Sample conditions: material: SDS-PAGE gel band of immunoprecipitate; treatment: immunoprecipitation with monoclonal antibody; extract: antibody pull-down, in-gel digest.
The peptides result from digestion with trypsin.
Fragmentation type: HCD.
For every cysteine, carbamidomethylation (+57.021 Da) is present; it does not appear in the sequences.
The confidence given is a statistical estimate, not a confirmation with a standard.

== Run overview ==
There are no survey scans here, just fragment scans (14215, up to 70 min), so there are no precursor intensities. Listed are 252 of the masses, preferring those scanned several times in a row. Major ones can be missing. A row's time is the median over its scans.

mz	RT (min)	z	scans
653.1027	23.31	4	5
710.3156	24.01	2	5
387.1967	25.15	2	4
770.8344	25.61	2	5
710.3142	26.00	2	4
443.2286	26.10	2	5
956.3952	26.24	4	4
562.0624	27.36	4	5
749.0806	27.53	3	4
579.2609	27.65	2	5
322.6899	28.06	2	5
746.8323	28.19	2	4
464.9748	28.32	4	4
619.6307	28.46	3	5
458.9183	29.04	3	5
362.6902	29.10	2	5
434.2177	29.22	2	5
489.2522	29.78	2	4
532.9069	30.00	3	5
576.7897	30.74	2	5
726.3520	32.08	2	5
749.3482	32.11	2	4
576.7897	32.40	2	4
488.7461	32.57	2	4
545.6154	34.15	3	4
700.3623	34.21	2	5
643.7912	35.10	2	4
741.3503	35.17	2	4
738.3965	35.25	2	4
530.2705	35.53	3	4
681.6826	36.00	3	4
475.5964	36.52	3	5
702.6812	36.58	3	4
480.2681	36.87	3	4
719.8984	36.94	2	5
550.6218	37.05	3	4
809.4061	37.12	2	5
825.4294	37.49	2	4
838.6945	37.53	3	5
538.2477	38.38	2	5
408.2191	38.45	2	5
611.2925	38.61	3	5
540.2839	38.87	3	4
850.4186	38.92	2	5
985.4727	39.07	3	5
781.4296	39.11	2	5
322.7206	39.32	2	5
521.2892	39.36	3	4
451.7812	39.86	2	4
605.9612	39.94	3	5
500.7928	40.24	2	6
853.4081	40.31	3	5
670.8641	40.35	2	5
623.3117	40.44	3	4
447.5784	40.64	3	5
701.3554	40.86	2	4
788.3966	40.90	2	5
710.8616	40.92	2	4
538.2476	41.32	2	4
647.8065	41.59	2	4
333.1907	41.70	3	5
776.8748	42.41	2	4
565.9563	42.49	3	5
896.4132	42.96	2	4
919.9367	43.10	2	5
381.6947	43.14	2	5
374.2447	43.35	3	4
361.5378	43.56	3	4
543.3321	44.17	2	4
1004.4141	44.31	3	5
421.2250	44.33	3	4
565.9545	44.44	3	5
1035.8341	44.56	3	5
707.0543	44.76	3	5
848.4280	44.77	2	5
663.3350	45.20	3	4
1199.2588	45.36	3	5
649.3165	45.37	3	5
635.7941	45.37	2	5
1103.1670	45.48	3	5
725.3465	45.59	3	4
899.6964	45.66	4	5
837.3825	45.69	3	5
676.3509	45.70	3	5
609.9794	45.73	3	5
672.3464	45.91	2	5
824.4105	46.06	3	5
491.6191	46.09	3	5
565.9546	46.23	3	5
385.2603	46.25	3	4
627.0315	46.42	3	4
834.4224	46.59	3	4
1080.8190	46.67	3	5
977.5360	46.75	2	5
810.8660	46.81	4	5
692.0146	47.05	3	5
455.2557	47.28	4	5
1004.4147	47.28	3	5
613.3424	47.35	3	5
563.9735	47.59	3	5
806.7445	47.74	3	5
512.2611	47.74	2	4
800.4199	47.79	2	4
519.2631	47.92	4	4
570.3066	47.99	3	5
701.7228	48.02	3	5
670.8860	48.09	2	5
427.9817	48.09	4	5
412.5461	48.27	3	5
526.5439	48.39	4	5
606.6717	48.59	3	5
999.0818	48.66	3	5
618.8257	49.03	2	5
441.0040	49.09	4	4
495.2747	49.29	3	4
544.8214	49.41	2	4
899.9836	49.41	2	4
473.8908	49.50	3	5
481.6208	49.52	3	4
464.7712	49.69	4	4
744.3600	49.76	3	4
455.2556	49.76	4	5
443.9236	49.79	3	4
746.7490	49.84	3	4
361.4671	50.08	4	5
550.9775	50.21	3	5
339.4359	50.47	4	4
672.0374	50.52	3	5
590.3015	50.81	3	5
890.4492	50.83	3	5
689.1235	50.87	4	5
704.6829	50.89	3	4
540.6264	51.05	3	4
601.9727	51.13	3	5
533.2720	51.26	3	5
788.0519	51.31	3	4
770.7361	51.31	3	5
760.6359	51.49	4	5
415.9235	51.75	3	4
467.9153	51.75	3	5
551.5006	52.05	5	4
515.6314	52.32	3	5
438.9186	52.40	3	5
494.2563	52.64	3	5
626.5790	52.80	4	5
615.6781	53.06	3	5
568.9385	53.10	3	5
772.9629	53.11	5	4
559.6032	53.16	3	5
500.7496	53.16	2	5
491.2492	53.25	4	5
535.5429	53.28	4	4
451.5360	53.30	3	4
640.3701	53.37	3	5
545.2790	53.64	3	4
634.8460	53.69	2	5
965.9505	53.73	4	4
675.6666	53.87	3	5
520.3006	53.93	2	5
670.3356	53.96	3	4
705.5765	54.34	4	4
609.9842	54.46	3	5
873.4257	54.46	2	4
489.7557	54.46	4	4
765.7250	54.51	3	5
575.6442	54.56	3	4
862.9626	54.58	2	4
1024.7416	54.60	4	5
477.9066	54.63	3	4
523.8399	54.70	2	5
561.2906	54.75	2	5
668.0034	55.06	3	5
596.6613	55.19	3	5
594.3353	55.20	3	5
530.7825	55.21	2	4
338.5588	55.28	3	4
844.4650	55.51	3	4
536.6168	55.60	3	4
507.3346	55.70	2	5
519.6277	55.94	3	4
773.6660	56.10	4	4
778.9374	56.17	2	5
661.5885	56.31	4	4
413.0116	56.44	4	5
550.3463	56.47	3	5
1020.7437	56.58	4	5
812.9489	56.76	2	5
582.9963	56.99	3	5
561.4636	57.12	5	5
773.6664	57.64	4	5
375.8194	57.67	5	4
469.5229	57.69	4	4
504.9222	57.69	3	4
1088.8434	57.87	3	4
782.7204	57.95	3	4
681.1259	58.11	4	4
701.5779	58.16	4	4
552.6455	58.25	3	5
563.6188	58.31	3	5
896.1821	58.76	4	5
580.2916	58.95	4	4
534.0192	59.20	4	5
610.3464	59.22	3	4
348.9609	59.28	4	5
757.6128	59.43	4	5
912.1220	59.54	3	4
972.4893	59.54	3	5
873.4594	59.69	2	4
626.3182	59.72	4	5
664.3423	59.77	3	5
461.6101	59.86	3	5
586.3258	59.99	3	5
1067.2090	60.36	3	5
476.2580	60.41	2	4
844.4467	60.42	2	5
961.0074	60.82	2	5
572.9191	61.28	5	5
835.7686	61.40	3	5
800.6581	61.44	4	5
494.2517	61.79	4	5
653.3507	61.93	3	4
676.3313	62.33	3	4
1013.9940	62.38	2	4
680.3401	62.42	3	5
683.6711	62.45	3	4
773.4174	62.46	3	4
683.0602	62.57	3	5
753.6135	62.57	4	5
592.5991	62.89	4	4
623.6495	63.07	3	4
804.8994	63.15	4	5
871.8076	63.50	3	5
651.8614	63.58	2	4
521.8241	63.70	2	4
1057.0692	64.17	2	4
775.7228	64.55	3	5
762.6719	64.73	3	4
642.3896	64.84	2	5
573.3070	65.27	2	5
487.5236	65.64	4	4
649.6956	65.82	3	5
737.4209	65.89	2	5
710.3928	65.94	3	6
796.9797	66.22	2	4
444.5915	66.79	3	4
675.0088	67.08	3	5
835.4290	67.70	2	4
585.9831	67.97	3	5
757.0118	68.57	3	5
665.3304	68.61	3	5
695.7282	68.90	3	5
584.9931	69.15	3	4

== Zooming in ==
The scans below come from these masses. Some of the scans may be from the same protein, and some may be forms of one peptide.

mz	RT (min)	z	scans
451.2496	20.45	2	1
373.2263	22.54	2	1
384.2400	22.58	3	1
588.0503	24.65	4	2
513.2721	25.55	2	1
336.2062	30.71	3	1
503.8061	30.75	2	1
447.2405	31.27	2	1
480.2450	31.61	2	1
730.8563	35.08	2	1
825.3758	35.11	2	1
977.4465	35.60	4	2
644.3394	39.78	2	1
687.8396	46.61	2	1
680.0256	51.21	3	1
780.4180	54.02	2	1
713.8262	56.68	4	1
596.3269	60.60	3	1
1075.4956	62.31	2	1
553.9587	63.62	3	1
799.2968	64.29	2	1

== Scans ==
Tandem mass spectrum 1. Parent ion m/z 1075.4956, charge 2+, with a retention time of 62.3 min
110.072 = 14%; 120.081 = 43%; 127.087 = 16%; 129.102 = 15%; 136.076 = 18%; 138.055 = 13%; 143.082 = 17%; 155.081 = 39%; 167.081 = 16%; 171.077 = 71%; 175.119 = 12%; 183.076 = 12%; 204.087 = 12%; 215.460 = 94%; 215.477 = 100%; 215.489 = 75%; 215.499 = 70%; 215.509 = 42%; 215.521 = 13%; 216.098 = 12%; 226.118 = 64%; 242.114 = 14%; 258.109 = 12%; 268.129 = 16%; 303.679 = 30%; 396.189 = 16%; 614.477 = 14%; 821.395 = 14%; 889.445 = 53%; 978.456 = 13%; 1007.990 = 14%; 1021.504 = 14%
Peak annotations: -
Ranking: not identified

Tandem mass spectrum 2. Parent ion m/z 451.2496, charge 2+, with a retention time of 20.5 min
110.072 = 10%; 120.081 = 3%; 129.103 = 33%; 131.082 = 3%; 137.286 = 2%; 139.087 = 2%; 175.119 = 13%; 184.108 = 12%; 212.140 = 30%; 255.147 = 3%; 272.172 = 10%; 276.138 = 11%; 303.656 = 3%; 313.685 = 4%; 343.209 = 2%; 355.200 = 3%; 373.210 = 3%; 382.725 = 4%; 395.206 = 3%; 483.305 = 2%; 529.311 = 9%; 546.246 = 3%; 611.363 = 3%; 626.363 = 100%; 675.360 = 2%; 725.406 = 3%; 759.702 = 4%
Peak annotations:
175.12,y1
212.14,b2-CH4SO
255.15,y2-NH3
272.17,y2
276.14,b2
313.69,y6 2+
343.21,y3
355.20,int(PSVA)
529.31,y5
626.36,y6
Ranking:
- M[Oxidation]KPSVAPR (99%)

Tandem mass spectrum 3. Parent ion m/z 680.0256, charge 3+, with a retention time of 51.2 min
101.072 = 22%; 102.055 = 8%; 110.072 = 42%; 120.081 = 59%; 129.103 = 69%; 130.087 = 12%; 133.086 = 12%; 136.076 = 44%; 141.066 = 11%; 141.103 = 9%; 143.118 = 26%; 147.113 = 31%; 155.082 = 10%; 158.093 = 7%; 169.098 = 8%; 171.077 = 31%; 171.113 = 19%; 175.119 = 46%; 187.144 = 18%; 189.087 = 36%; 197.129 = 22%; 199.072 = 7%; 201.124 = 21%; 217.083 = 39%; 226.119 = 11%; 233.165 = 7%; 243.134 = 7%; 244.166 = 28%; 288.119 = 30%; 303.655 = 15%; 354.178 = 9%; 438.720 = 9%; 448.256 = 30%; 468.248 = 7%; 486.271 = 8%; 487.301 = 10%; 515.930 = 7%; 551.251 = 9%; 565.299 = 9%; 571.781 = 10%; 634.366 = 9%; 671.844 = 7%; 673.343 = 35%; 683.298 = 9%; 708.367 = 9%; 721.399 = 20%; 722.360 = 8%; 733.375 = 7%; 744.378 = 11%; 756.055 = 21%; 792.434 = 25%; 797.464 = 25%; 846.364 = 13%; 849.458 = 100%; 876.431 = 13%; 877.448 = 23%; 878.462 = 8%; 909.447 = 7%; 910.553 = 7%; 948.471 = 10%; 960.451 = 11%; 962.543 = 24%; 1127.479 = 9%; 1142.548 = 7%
Peak annotations: -
Ranking: unknown
Part of the spectrum fits: QHLGATGGPGAQLGASFLQAR, 3+, precursor 679.69. Ions: y1 175.12, y4 487.30, y5 634.37, y6 721.40, b8 722.36, y7 792.43, y8 849.46, b10 876.43, y9 962.54

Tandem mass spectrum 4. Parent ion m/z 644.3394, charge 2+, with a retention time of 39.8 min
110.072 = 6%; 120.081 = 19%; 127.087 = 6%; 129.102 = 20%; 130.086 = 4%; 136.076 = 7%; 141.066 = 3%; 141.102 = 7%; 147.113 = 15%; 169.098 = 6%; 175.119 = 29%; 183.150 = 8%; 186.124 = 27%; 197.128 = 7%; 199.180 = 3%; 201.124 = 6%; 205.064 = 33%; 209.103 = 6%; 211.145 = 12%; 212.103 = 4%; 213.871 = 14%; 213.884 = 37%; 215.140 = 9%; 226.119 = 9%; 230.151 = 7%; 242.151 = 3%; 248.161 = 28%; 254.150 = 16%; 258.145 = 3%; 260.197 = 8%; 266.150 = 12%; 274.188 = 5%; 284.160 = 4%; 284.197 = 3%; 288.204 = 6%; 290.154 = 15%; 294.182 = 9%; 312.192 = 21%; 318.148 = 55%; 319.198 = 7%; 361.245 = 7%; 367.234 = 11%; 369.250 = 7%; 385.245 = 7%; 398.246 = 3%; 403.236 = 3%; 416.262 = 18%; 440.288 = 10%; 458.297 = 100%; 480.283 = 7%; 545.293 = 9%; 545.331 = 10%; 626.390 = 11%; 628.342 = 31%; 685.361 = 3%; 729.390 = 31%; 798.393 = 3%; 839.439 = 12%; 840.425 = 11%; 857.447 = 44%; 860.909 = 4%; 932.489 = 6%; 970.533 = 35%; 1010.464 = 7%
Peak annotations:
141.07,b2-CH4SO
175.12,y1
205.06,b2
254.15,b3-CH4SO
284.20,int(GLI)
288.20,y2
290.15,a3
318.15,b3
367.23,b4-CH4SO
416.26,y3
628.34,y5
729.39,y6
839.44,y7-H2O
840.43,y7-NH3
857.45,y7
970.53,y8
Ranking:
- M[Oxidation]GLIQTPDQLR (99%)

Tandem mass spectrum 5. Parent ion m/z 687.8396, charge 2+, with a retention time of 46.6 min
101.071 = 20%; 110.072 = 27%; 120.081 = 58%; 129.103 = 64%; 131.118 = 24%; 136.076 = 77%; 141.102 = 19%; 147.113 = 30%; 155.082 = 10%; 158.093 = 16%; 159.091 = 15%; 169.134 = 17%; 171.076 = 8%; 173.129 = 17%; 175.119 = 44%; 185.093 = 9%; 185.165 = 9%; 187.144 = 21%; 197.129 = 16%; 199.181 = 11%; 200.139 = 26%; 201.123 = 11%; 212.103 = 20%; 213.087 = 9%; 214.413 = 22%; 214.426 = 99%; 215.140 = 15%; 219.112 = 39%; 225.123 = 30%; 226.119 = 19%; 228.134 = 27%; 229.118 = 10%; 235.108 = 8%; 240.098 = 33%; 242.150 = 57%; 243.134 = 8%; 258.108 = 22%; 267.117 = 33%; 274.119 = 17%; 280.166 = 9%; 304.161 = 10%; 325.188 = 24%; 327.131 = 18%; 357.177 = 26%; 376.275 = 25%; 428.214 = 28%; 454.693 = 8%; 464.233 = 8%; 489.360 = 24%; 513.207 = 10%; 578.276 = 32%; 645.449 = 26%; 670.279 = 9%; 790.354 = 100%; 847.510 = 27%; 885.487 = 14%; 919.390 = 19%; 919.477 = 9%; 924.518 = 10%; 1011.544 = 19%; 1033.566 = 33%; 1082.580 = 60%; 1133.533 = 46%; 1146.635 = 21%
Peak annotations:
101.07,immonium Q
129.10,y1-H2O
147.11,y1
159.09,immonium W
225.12,b2-NH3
242.15,b2
325.19,b3-H2O
327.13,int(PDN)
464.23,y3
513.21,int(PDNW)
578.28,y4
790.35,y6
919.39,y7
1133.53,y9
Ranking:
- IQTLEPDNWMK (99%)

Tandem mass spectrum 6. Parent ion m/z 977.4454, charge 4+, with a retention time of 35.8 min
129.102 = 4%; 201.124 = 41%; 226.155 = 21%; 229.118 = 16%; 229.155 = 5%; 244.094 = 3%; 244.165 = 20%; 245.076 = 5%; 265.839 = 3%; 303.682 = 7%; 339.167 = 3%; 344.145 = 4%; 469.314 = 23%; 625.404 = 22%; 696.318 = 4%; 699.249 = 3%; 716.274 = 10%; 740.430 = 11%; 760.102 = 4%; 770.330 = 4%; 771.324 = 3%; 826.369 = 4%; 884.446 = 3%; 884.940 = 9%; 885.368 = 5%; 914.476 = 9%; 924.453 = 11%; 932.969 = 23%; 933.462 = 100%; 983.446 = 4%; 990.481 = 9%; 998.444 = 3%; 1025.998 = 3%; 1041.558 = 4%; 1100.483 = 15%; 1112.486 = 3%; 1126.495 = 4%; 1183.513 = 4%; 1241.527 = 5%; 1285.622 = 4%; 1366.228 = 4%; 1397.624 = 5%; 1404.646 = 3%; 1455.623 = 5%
Peak annotations:
129.10,y1-H2O
201.12,a2
226.16,y2-H2O
229.12,b2
244.09,int(EN)
244.17,y2
245.08,int(DE)
339.17,int(PPSG)
344.15,b3
469.31,y4
625.40,y6
699.25,b6-NH3
716.27,b6
740.43,y7
884.94,y17 2+
885.37,b15 2+
924.45,y18-H2O 2+
933.46,y18 2+
990.48,y19 2+
1026.00,y20 2+
1041.56,y10
1100.48,b9
1285.62,y12
1455.62,b12
Ranking:
- DLDENEVERPEEENASANPPSGIEDETAEN[Deamidated]GVPKPK (90%)

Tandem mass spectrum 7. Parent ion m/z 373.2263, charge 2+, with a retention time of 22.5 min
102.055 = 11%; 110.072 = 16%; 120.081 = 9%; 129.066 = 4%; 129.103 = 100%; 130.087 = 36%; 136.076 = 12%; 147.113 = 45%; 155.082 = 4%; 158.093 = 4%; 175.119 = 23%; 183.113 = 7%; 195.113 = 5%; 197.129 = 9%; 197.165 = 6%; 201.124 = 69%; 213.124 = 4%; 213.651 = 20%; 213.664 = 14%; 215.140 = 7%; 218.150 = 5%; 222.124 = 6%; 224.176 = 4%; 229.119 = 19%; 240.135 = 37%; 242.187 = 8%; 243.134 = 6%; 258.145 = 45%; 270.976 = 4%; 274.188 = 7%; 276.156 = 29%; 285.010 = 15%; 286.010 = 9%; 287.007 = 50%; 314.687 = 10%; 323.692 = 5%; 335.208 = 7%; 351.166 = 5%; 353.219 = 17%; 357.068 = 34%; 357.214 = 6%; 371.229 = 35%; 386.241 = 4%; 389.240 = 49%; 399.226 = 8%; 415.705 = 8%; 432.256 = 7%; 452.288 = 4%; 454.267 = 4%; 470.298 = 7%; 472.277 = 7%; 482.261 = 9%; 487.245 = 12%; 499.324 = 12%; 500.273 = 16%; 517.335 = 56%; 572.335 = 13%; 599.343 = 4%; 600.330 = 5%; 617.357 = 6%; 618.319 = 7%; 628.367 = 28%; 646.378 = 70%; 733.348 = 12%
Peak annotations:
102.06,immonium E
129.10,y1-H2O
130.09,y1-NH3
147.11,y1
240.14,b3-H2O
258.15,b3
276.16,y2
314.69,y6-H2O 2+
323.69,y6 2+
357.21,b4
371.23,y3-H2O
389.24,y3
452.29,b5-H2O
470.30,b5
599.34,b6
628.37,y6-H2O
646.38,y6
Ranking:
- VASVLEK (90%)

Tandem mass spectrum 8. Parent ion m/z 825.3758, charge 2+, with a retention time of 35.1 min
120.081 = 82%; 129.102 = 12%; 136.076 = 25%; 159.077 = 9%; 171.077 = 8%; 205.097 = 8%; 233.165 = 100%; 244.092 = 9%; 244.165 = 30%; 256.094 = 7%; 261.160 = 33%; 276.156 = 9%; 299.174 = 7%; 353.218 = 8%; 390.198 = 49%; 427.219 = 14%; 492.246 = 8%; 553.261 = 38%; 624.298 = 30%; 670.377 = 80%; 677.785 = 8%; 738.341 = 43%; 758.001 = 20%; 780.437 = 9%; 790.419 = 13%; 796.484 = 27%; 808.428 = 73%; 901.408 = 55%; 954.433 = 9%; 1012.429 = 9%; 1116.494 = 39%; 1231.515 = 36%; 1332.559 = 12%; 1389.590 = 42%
Peak annotations:
120.08,immonium F
129.10,y1-H2O
136.08,immonium Y
159.08,int(GT)
205.10,int(FG)
233.17,a2
244.09,int(NE)
261.16,b2
276.16,y2
390.20,y3
553.26,y4
624.30,y5
738.34,y6
901.41,y7
1012.43,y8-NH3
1116.49,y9
1231.52,y10
1332.56,y11
1389.59,y12
Ranking:
- IFGTDSQYNAYNEK (99%)

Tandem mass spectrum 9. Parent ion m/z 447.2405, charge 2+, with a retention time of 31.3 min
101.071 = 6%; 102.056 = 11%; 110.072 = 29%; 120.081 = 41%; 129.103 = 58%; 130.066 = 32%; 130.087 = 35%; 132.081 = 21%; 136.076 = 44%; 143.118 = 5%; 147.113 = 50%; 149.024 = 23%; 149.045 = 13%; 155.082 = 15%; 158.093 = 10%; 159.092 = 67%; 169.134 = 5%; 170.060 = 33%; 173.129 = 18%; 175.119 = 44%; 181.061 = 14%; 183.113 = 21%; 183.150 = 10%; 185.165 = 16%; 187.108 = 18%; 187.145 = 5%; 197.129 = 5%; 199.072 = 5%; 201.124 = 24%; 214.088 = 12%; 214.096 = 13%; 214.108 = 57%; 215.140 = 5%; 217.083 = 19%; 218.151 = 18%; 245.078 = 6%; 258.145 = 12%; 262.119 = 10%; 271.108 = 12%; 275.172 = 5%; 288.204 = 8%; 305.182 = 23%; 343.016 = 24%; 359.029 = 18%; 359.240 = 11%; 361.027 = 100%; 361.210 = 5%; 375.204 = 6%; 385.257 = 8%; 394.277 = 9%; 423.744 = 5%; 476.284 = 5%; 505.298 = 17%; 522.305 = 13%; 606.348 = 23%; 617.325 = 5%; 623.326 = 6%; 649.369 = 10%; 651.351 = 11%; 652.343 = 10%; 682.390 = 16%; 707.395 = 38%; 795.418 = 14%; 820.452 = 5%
Peak annotations:
129.10,y1-H2O
130.09,y1-NH3
147.11,y1
159.09,immonium W
201.12,y2-NH3
218.15,y2
305.18,y3
505.30,y5
606.35,y6
707.40,y7
Ranking:
- WTTSLSAK (99%)

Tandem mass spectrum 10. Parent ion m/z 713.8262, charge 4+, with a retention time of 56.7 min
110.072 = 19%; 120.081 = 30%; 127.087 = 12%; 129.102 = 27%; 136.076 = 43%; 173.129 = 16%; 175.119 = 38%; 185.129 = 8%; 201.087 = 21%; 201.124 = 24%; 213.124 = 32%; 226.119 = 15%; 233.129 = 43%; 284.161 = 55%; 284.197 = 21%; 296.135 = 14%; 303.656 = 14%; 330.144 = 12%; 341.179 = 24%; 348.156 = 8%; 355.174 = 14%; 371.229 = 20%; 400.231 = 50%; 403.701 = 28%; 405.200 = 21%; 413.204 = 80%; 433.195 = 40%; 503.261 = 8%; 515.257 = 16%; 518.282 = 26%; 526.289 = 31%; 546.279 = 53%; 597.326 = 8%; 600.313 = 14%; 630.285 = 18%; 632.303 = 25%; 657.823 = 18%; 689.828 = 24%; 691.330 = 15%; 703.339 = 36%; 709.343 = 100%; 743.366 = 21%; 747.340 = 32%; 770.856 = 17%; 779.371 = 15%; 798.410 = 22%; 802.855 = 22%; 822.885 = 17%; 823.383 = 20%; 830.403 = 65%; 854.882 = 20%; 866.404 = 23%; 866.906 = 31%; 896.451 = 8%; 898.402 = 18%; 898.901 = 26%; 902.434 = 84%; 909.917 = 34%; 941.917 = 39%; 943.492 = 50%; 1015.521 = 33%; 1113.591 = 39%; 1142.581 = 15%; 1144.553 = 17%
Peak annotations: -
Ranking: unidentified

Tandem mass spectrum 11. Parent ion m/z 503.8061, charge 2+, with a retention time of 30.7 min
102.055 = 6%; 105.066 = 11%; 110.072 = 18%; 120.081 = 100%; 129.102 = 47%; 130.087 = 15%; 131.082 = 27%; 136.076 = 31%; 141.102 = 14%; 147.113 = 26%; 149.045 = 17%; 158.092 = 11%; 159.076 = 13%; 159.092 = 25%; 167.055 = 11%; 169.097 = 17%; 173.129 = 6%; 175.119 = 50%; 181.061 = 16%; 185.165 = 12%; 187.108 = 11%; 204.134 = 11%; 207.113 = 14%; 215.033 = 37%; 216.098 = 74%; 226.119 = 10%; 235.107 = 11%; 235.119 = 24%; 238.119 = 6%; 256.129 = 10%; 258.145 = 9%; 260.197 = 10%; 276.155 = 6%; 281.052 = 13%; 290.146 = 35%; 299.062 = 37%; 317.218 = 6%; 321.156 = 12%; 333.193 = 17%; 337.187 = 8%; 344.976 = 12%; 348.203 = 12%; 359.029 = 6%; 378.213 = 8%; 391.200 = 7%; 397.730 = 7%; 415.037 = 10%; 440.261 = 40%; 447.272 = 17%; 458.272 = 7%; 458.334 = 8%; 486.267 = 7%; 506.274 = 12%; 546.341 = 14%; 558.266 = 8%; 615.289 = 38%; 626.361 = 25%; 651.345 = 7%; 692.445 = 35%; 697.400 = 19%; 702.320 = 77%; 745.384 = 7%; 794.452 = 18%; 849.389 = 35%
Peak annotations:
110.07,immonium H
129.10,y1-H2O
130.09,y1-NH3
147.11,y1
216.10,b2
458.33,y4
692.45,y6
Ranking:
- SQVPHIVVK (90%)

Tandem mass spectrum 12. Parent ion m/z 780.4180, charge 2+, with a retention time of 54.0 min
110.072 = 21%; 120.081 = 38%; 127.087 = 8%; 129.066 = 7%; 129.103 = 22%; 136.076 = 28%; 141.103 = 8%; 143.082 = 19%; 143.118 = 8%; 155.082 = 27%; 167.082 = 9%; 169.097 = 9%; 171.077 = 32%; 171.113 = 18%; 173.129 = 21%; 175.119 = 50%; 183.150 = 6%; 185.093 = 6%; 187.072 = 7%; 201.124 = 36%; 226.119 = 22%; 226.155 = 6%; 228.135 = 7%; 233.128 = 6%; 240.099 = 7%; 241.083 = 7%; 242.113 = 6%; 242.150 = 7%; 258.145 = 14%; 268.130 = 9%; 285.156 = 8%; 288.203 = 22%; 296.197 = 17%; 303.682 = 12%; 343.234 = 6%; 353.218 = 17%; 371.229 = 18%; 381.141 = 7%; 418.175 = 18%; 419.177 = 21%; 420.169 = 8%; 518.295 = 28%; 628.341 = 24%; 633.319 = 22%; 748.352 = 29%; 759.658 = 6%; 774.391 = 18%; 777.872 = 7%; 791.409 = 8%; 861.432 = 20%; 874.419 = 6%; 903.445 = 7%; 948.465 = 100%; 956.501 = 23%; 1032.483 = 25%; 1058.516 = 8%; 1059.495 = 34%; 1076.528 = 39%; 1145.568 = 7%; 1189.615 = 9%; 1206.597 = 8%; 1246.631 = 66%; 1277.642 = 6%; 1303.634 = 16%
Peak annotations:
143.12,int(IG-CO)
171.11,int(IG)
173.13,a2
175.12,y1
201.12,b2
242.15,int(LQ)
258.15,int(SIG)
288.20,y2
296.20,b3-H2O
343.23,a4
353.22,b4-H2O
371.23,b4
518.30,y4
633.32,y5
748.35,y6
861.43,y7
948.47,y8
1058.52,y9-H2O
1059.50,y9-NH3
1076.53,y9
1189.62,y10
1246.63,y11
Ranking:
- LSIGLQSLDDTELR (99%)

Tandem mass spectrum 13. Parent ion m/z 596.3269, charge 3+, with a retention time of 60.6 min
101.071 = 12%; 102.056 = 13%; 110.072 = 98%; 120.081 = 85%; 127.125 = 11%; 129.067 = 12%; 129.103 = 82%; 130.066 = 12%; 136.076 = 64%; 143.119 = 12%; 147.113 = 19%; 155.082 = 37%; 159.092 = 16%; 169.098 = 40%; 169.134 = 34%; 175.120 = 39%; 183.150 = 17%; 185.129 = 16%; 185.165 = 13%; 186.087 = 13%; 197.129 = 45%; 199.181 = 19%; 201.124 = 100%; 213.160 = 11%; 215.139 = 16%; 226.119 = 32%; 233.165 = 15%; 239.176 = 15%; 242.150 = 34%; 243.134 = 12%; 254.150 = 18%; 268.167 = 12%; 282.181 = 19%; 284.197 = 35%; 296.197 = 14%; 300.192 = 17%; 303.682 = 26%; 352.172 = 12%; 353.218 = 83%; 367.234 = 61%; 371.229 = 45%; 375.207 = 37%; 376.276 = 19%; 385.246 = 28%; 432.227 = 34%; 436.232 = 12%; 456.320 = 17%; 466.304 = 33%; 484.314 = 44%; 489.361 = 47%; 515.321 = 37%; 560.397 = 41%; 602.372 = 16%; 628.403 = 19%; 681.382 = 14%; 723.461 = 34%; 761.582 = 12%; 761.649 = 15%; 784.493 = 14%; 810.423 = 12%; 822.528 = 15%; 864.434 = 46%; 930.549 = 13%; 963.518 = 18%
Peak annotations: -
Ranking: no reliable match

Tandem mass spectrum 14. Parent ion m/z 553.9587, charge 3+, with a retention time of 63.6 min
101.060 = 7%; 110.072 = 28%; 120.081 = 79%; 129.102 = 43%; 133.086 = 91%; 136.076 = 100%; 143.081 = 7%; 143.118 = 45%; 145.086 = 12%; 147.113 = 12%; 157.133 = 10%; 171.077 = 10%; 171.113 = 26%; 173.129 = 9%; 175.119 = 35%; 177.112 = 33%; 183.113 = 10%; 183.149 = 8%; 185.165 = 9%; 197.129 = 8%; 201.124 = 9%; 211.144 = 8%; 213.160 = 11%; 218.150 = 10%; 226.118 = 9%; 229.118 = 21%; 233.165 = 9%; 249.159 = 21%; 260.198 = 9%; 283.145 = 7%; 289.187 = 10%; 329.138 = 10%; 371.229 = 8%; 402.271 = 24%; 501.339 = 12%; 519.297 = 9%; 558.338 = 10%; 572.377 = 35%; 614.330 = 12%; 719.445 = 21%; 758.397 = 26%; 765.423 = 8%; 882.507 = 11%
Peak annotations:
120.08,immonium F
129.10,y1-H2O
136.08,immonium Y
143.08,int(AA)
143.12,a2
147.11,y1
171.11,b2
185.17,int(VL-CO)
201.12,y2-NH3
213.16,int(VL)
218.15,y2
229.12,int(LD)
289.19,y3
402.27,y4
501.34,y5
572.38,y6
719.45,y7
882.51,y8
Ranking:
- AVLDSYEYFAVLAAK (99%)

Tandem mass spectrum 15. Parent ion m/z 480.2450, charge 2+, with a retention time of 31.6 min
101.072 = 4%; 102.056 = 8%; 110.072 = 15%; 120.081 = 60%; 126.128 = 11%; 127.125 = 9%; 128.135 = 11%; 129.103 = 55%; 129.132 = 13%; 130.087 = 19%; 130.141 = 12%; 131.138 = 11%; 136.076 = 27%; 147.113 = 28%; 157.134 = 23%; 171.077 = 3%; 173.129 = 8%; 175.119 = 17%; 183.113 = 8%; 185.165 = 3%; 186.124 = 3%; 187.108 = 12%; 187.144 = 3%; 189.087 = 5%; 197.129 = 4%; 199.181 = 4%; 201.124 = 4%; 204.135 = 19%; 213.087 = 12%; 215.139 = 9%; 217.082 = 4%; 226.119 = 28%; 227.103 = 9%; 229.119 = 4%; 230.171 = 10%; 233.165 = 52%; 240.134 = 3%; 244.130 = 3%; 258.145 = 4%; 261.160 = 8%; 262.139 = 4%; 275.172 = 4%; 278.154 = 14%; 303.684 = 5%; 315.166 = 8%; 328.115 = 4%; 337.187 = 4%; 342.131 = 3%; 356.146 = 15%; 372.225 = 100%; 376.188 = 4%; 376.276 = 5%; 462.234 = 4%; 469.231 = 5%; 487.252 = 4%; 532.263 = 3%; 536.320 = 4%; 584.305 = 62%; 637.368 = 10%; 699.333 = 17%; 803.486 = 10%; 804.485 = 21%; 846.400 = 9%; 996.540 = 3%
Peak annotations:
101.07,immonium Q
120.08,immonium F
129.10,y1-H2O
130.09,y1-NH3
147.11,y1
213.09,int(DP)
226.12,int(PQ)
233.17,a2
244.13,y4 2+
258.15,y2-NH3
261.16,b2
275.17,y2
328.12,int(DPD)
372.23,y3
376.19,b3
487.25,y4
584.31,y5
699.33,y6
846.40,y7
Ranking:
- LFDPDPQK (99%)

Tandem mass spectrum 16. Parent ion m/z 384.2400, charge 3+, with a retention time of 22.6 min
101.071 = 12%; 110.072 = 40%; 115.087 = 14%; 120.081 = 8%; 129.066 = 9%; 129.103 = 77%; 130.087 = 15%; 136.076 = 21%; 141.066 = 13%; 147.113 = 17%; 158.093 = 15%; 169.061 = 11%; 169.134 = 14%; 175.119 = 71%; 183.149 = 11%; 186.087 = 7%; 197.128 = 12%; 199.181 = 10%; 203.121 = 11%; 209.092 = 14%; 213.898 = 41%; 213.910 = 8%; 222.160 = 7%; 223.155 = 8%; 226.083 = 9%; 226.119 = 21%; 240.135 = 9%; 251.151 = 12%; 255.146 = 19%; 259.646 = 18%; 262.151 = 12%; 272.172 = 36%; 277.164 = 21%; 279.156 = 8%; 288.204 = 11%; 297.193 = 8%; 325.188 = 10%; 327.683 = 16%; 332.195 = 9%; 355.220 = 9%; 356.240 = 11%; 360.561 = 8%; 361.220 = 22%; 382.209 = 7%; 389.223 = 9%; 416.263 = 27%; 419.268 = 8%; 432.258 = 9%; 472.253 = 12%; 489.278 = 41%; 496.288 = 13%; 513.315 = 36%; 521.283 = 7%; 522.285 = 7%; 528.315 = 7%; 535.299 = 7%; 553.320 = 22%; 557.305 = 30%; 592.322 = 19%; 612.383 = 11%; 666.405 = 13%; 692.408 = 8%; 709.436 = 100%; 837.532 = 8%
Peak annotations:
101.07,immonium Q
158.09,a2
169.06,b2-NH3
175.12,y1
186.09,b2
255.15,y2-NH3
272.17,y2
325.19,int(PVQ)
355.22,y6 2+
360.56,y9 3+
419.27,y7 2+
496.29,y4-NH3
513.32,y4
612.38,y5
692.41,y6-NH3
709.44,y6
837.53,y7
Ranking:
- ANKKPVQLPR (99%)

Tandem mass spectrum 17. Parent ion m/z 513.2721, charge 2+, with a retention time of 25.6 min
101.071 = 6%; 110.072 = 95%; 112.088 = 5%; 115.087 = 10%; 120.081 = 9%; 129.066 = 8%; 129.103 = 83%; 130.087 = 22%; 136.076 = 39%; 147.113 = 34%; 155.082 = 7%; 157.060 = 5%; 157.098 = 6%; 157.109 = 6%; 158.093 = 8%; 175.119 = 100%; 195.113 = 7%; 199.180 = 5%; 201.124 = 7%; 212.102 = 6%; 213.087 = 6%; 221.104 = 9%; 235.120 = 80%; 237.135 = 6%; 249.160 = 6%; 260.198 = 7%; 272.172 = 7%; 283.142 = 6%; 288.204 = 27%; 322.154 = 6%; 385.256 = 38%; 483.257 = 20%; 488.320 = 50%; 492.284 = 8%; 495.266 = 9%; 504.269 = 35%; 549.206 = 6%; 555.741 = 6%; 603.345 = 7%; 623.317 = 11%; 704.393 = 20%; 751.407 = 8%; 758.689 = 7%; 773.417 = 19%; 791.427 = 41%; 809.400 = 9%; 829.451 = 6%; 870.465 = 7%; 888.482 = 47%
Peak annotations:
110.07,immonium H
112.09,immonium R-NH3
157.11,y1-H2O
158.09,y1-NH3
175.12,y1
201.12,int(SL)
212.10,b4 2+
235.12,b2
288.20,y2
322.15,b3
488.32,y4
504.27,p-H2O 2+
603.35,y5
704.39,y6
773.42,y7-H2O
791.43,y7
870.47,y8-H2O
888.48,y8
Ranking:
- HPSTN[Deamidated]SLLR (99%)

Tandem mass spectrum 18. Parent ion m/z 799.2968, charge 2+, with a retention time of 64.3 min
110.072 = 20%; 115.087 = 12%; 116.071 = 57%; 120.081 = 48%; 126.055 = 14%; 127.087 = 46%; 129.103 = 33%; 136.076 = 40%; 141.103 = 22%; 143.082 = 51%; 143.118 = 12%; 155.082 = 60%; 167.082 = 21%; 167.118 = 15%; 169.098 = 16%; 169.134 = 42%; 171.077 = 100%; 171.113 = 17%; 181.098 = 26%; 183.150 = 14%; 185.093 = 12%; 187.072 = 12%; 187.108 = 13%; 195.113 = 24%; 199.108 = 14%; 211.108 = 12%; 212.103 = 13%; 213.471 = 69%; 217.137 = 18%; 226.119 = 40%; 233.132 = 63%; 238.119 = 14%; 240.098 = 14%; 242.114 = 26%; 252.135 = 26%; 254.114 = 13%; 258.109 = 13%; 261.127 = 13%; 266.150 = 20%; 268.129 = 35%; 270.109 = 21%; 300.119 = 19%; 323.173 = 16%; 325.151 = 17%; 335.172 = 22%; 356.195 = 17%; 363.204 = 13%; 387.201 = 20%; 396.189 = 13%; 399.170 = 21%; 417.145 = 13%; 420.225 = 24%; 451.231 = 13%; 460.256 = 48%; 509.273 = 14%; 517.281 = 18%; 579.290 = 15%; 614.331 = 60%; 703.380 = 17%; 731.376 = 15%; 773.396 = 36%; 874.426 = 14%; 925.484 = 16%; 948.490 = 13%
Peak annotations: -
Ranking: unknown

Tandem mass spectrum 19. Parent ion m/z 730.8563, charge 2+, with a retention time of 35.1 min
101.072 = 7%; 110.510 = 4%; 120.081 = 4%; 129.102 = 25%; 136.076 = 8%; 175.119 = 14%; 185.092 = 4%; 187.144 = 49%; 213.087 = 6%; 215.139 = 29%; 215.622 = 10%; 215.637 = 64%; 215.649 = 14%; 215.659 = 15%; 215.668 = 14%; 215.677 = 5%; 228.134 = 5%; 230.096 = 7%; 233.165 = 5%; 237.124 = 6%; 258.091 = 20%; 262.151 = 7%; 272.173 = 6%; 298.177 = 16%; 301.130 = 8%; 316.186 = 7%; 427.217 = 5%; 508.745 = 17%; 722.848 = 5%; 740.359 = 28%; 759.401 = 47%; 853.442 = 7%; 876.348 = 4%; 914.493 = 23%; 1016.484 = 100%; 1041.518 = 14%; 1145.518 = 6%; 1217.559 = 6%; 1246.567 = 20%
Peak annotations:
175.12,y1
187.14,a2
215.14,b2
230.10,int(PC-CO)
258.09,int(PC)
262.15,y2
298.18,b3-H2O
316.19,b3
427.22,b4-H2O
508.75,y9 2+
759.40,y7
1016.48,y9
1145.52,y10
1246.57,y11
Ranking:
- TLTEPCPLASESR (99%)

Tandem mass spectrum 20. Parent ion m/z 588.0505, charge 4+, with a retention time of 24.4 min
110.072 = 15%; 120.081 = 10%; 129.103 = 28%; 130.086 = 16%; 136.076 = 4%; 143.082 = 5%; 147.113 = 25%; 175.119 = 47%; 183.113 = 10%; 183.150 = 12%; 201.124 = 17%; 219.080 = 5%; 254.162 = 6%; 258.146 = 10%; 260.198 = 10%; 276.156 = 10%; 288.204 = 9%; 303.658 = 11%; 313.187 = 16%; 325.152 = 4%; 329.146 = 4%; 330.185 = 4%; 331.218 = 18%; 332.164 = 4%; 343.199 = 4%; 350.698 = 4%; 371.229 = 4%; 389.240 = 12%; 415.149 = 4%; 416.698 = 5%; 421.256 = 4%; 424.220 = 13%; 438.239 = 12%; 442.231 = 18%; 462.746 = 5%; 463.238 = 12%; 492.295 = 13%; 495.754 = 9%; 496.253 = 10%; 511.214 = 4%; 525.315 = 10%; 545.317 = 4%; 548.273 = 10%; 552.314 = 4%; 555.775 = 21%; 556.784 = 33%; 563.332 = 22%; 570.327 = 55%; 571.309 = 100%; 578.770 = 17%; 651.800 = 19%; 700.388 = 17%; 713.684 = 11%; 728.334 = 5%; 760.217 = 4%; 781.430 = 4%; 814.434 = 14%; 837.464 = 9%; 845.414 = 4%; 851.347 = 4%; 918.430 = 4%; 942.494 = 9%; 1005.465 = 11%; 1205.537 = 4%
Peak annotations:
110.07,immonium H
120.08,immonium F
175.12,y1
350.70,b6 2+
421.26,y3
492.30,y4
563.33,y5
700.39,b6
814.43,b7
Ranking:
- TSEIRLNMQKTMQ[Deamidated]SHAAVFR (40%)
- TSEIRLNMQ[Deamidated]KTMQSHAAVFR (30%)
- TSEIRLN[Deamidated]MQKTMQSHAAVFR (5%)

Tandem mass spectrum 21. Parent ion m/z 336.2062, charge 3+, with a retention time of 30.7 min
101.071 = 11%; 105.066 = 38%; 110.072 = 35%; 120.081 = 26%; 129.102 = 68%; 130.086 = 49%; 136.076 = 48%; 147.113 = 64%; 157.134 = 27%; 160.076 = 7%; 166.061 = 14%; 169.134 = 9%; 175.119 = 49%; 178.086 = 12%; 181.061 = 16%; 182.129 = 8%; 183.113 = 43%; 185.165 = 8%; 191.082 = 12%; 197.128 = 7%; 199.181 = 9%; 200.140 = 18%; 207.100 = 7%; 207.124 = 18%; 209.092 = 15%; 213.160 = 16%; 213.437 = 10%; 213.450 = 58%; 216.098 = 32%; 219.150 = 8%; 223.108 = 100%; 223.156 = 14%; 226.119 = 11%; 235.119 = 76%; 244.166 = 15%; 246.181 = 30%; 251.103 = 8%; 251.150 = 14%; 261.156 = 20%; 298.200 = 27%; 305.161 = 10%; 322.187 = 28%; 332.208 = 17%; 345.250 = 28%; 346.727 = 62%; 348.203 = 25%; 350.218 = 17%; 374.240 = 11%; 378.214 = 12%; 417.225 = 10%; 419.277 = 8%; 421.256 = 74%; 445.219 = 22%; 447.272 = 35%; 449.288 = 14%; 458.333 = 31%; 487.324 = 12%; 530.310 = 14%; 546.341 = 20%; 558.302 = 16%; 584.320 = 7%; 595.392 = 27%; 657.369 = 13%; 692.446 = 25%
Same neutral mass as scan 11, in a different charge state and at about the same time. Recurring here: that scan's b2, y1, y4 and y6.
Peak annotations:
101.07,immonium Q
110.07,immonium H
129.10,y1-H2O
130.09,y1-NH3
147.11,y1
216.10,b2
246.18,y2
298.20,y5 2+
345.25,y3
346.73,y6 2+
348.20,int(PHI)
350.22,int(HIV)
447.27,int(VPHI)
449.29,int(HIVV)
458.33,y4
546.34,int(PHIVV)
595.39,y5
692.45,y6
Ranking:
- SQVPHIVVK (99%)

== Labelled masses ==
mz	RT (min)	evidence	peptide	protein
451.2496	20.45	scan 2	M[Oxidation]KPSVAPR	NDUFAF4
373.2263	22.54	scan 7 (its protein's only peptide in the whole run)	VASVLEK	sh3bp4a (or a close relative) (rests on one peptide)
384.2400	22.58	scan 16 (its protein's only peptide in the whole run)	ANKKPVQLPR	CDK8 (rests on one peptide)
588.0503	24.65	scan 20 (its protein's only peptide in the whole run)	TSEIRLNMQKTMQ[Deamidated]SHAAVFR (only a guess)	sdha, if the peptide is right (rests on one peptide)
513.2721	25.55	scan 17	HPSTN[Deamidated]SLLR	NDUFAF4
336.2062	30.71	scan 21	SQVPHIVVK	MED17
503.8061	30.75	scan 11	SQVPHIVVK	MED17
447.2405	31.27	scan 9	WTTSLSAK	CD2
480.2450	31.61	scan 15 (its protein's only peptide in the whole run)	LFDPDPQK	ARMC8 (rests on one peptide)
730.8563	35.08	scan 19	TLTEPCPLASESR	PIGT
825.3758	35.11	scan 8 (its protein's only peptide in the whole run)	IFGTDSQYNAYNEK	MSMO1 (rests on one peptide)
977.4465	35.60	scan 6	DLDENEVERPEEENASANPPSGIEDETAEN[Deamidated]GVPKPK	FIP1L1
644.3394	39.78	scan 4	M[Oxidation]GLIQTPDQLR	PTPN2
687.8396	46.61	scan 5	IQTLEPDNWMK	RSAD1
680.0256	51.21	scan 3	no label	-
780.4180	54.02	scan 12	LSIGLQSLDDTELR	RSAD1
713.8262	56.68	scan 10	no label	-
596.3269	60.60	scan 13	no label	-
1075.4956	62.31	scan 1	no label	-
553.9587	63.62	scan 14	AVLDSYEYFAVLAAK	MRPS10
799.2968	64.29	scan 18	no label	-

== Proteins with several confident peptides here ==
- Scans 2 and 17: 2 peptides of NADH dehydrogenase [ubiquinone] 1 alpha subcomplex assembly factor 4 (NDUFAF4, Q9P032, Homo sapiens). These scans cover residues 25-41 of its 175 residues.
- Scans 5 and 12: 2 peptides of Radical S-adenosyl methionine domain-containing protein 1, mitochondrial (RSAD1, Q9HA92, Homo sapiens). These scans cover residues 153-166 and 321-331 of its 442 residues.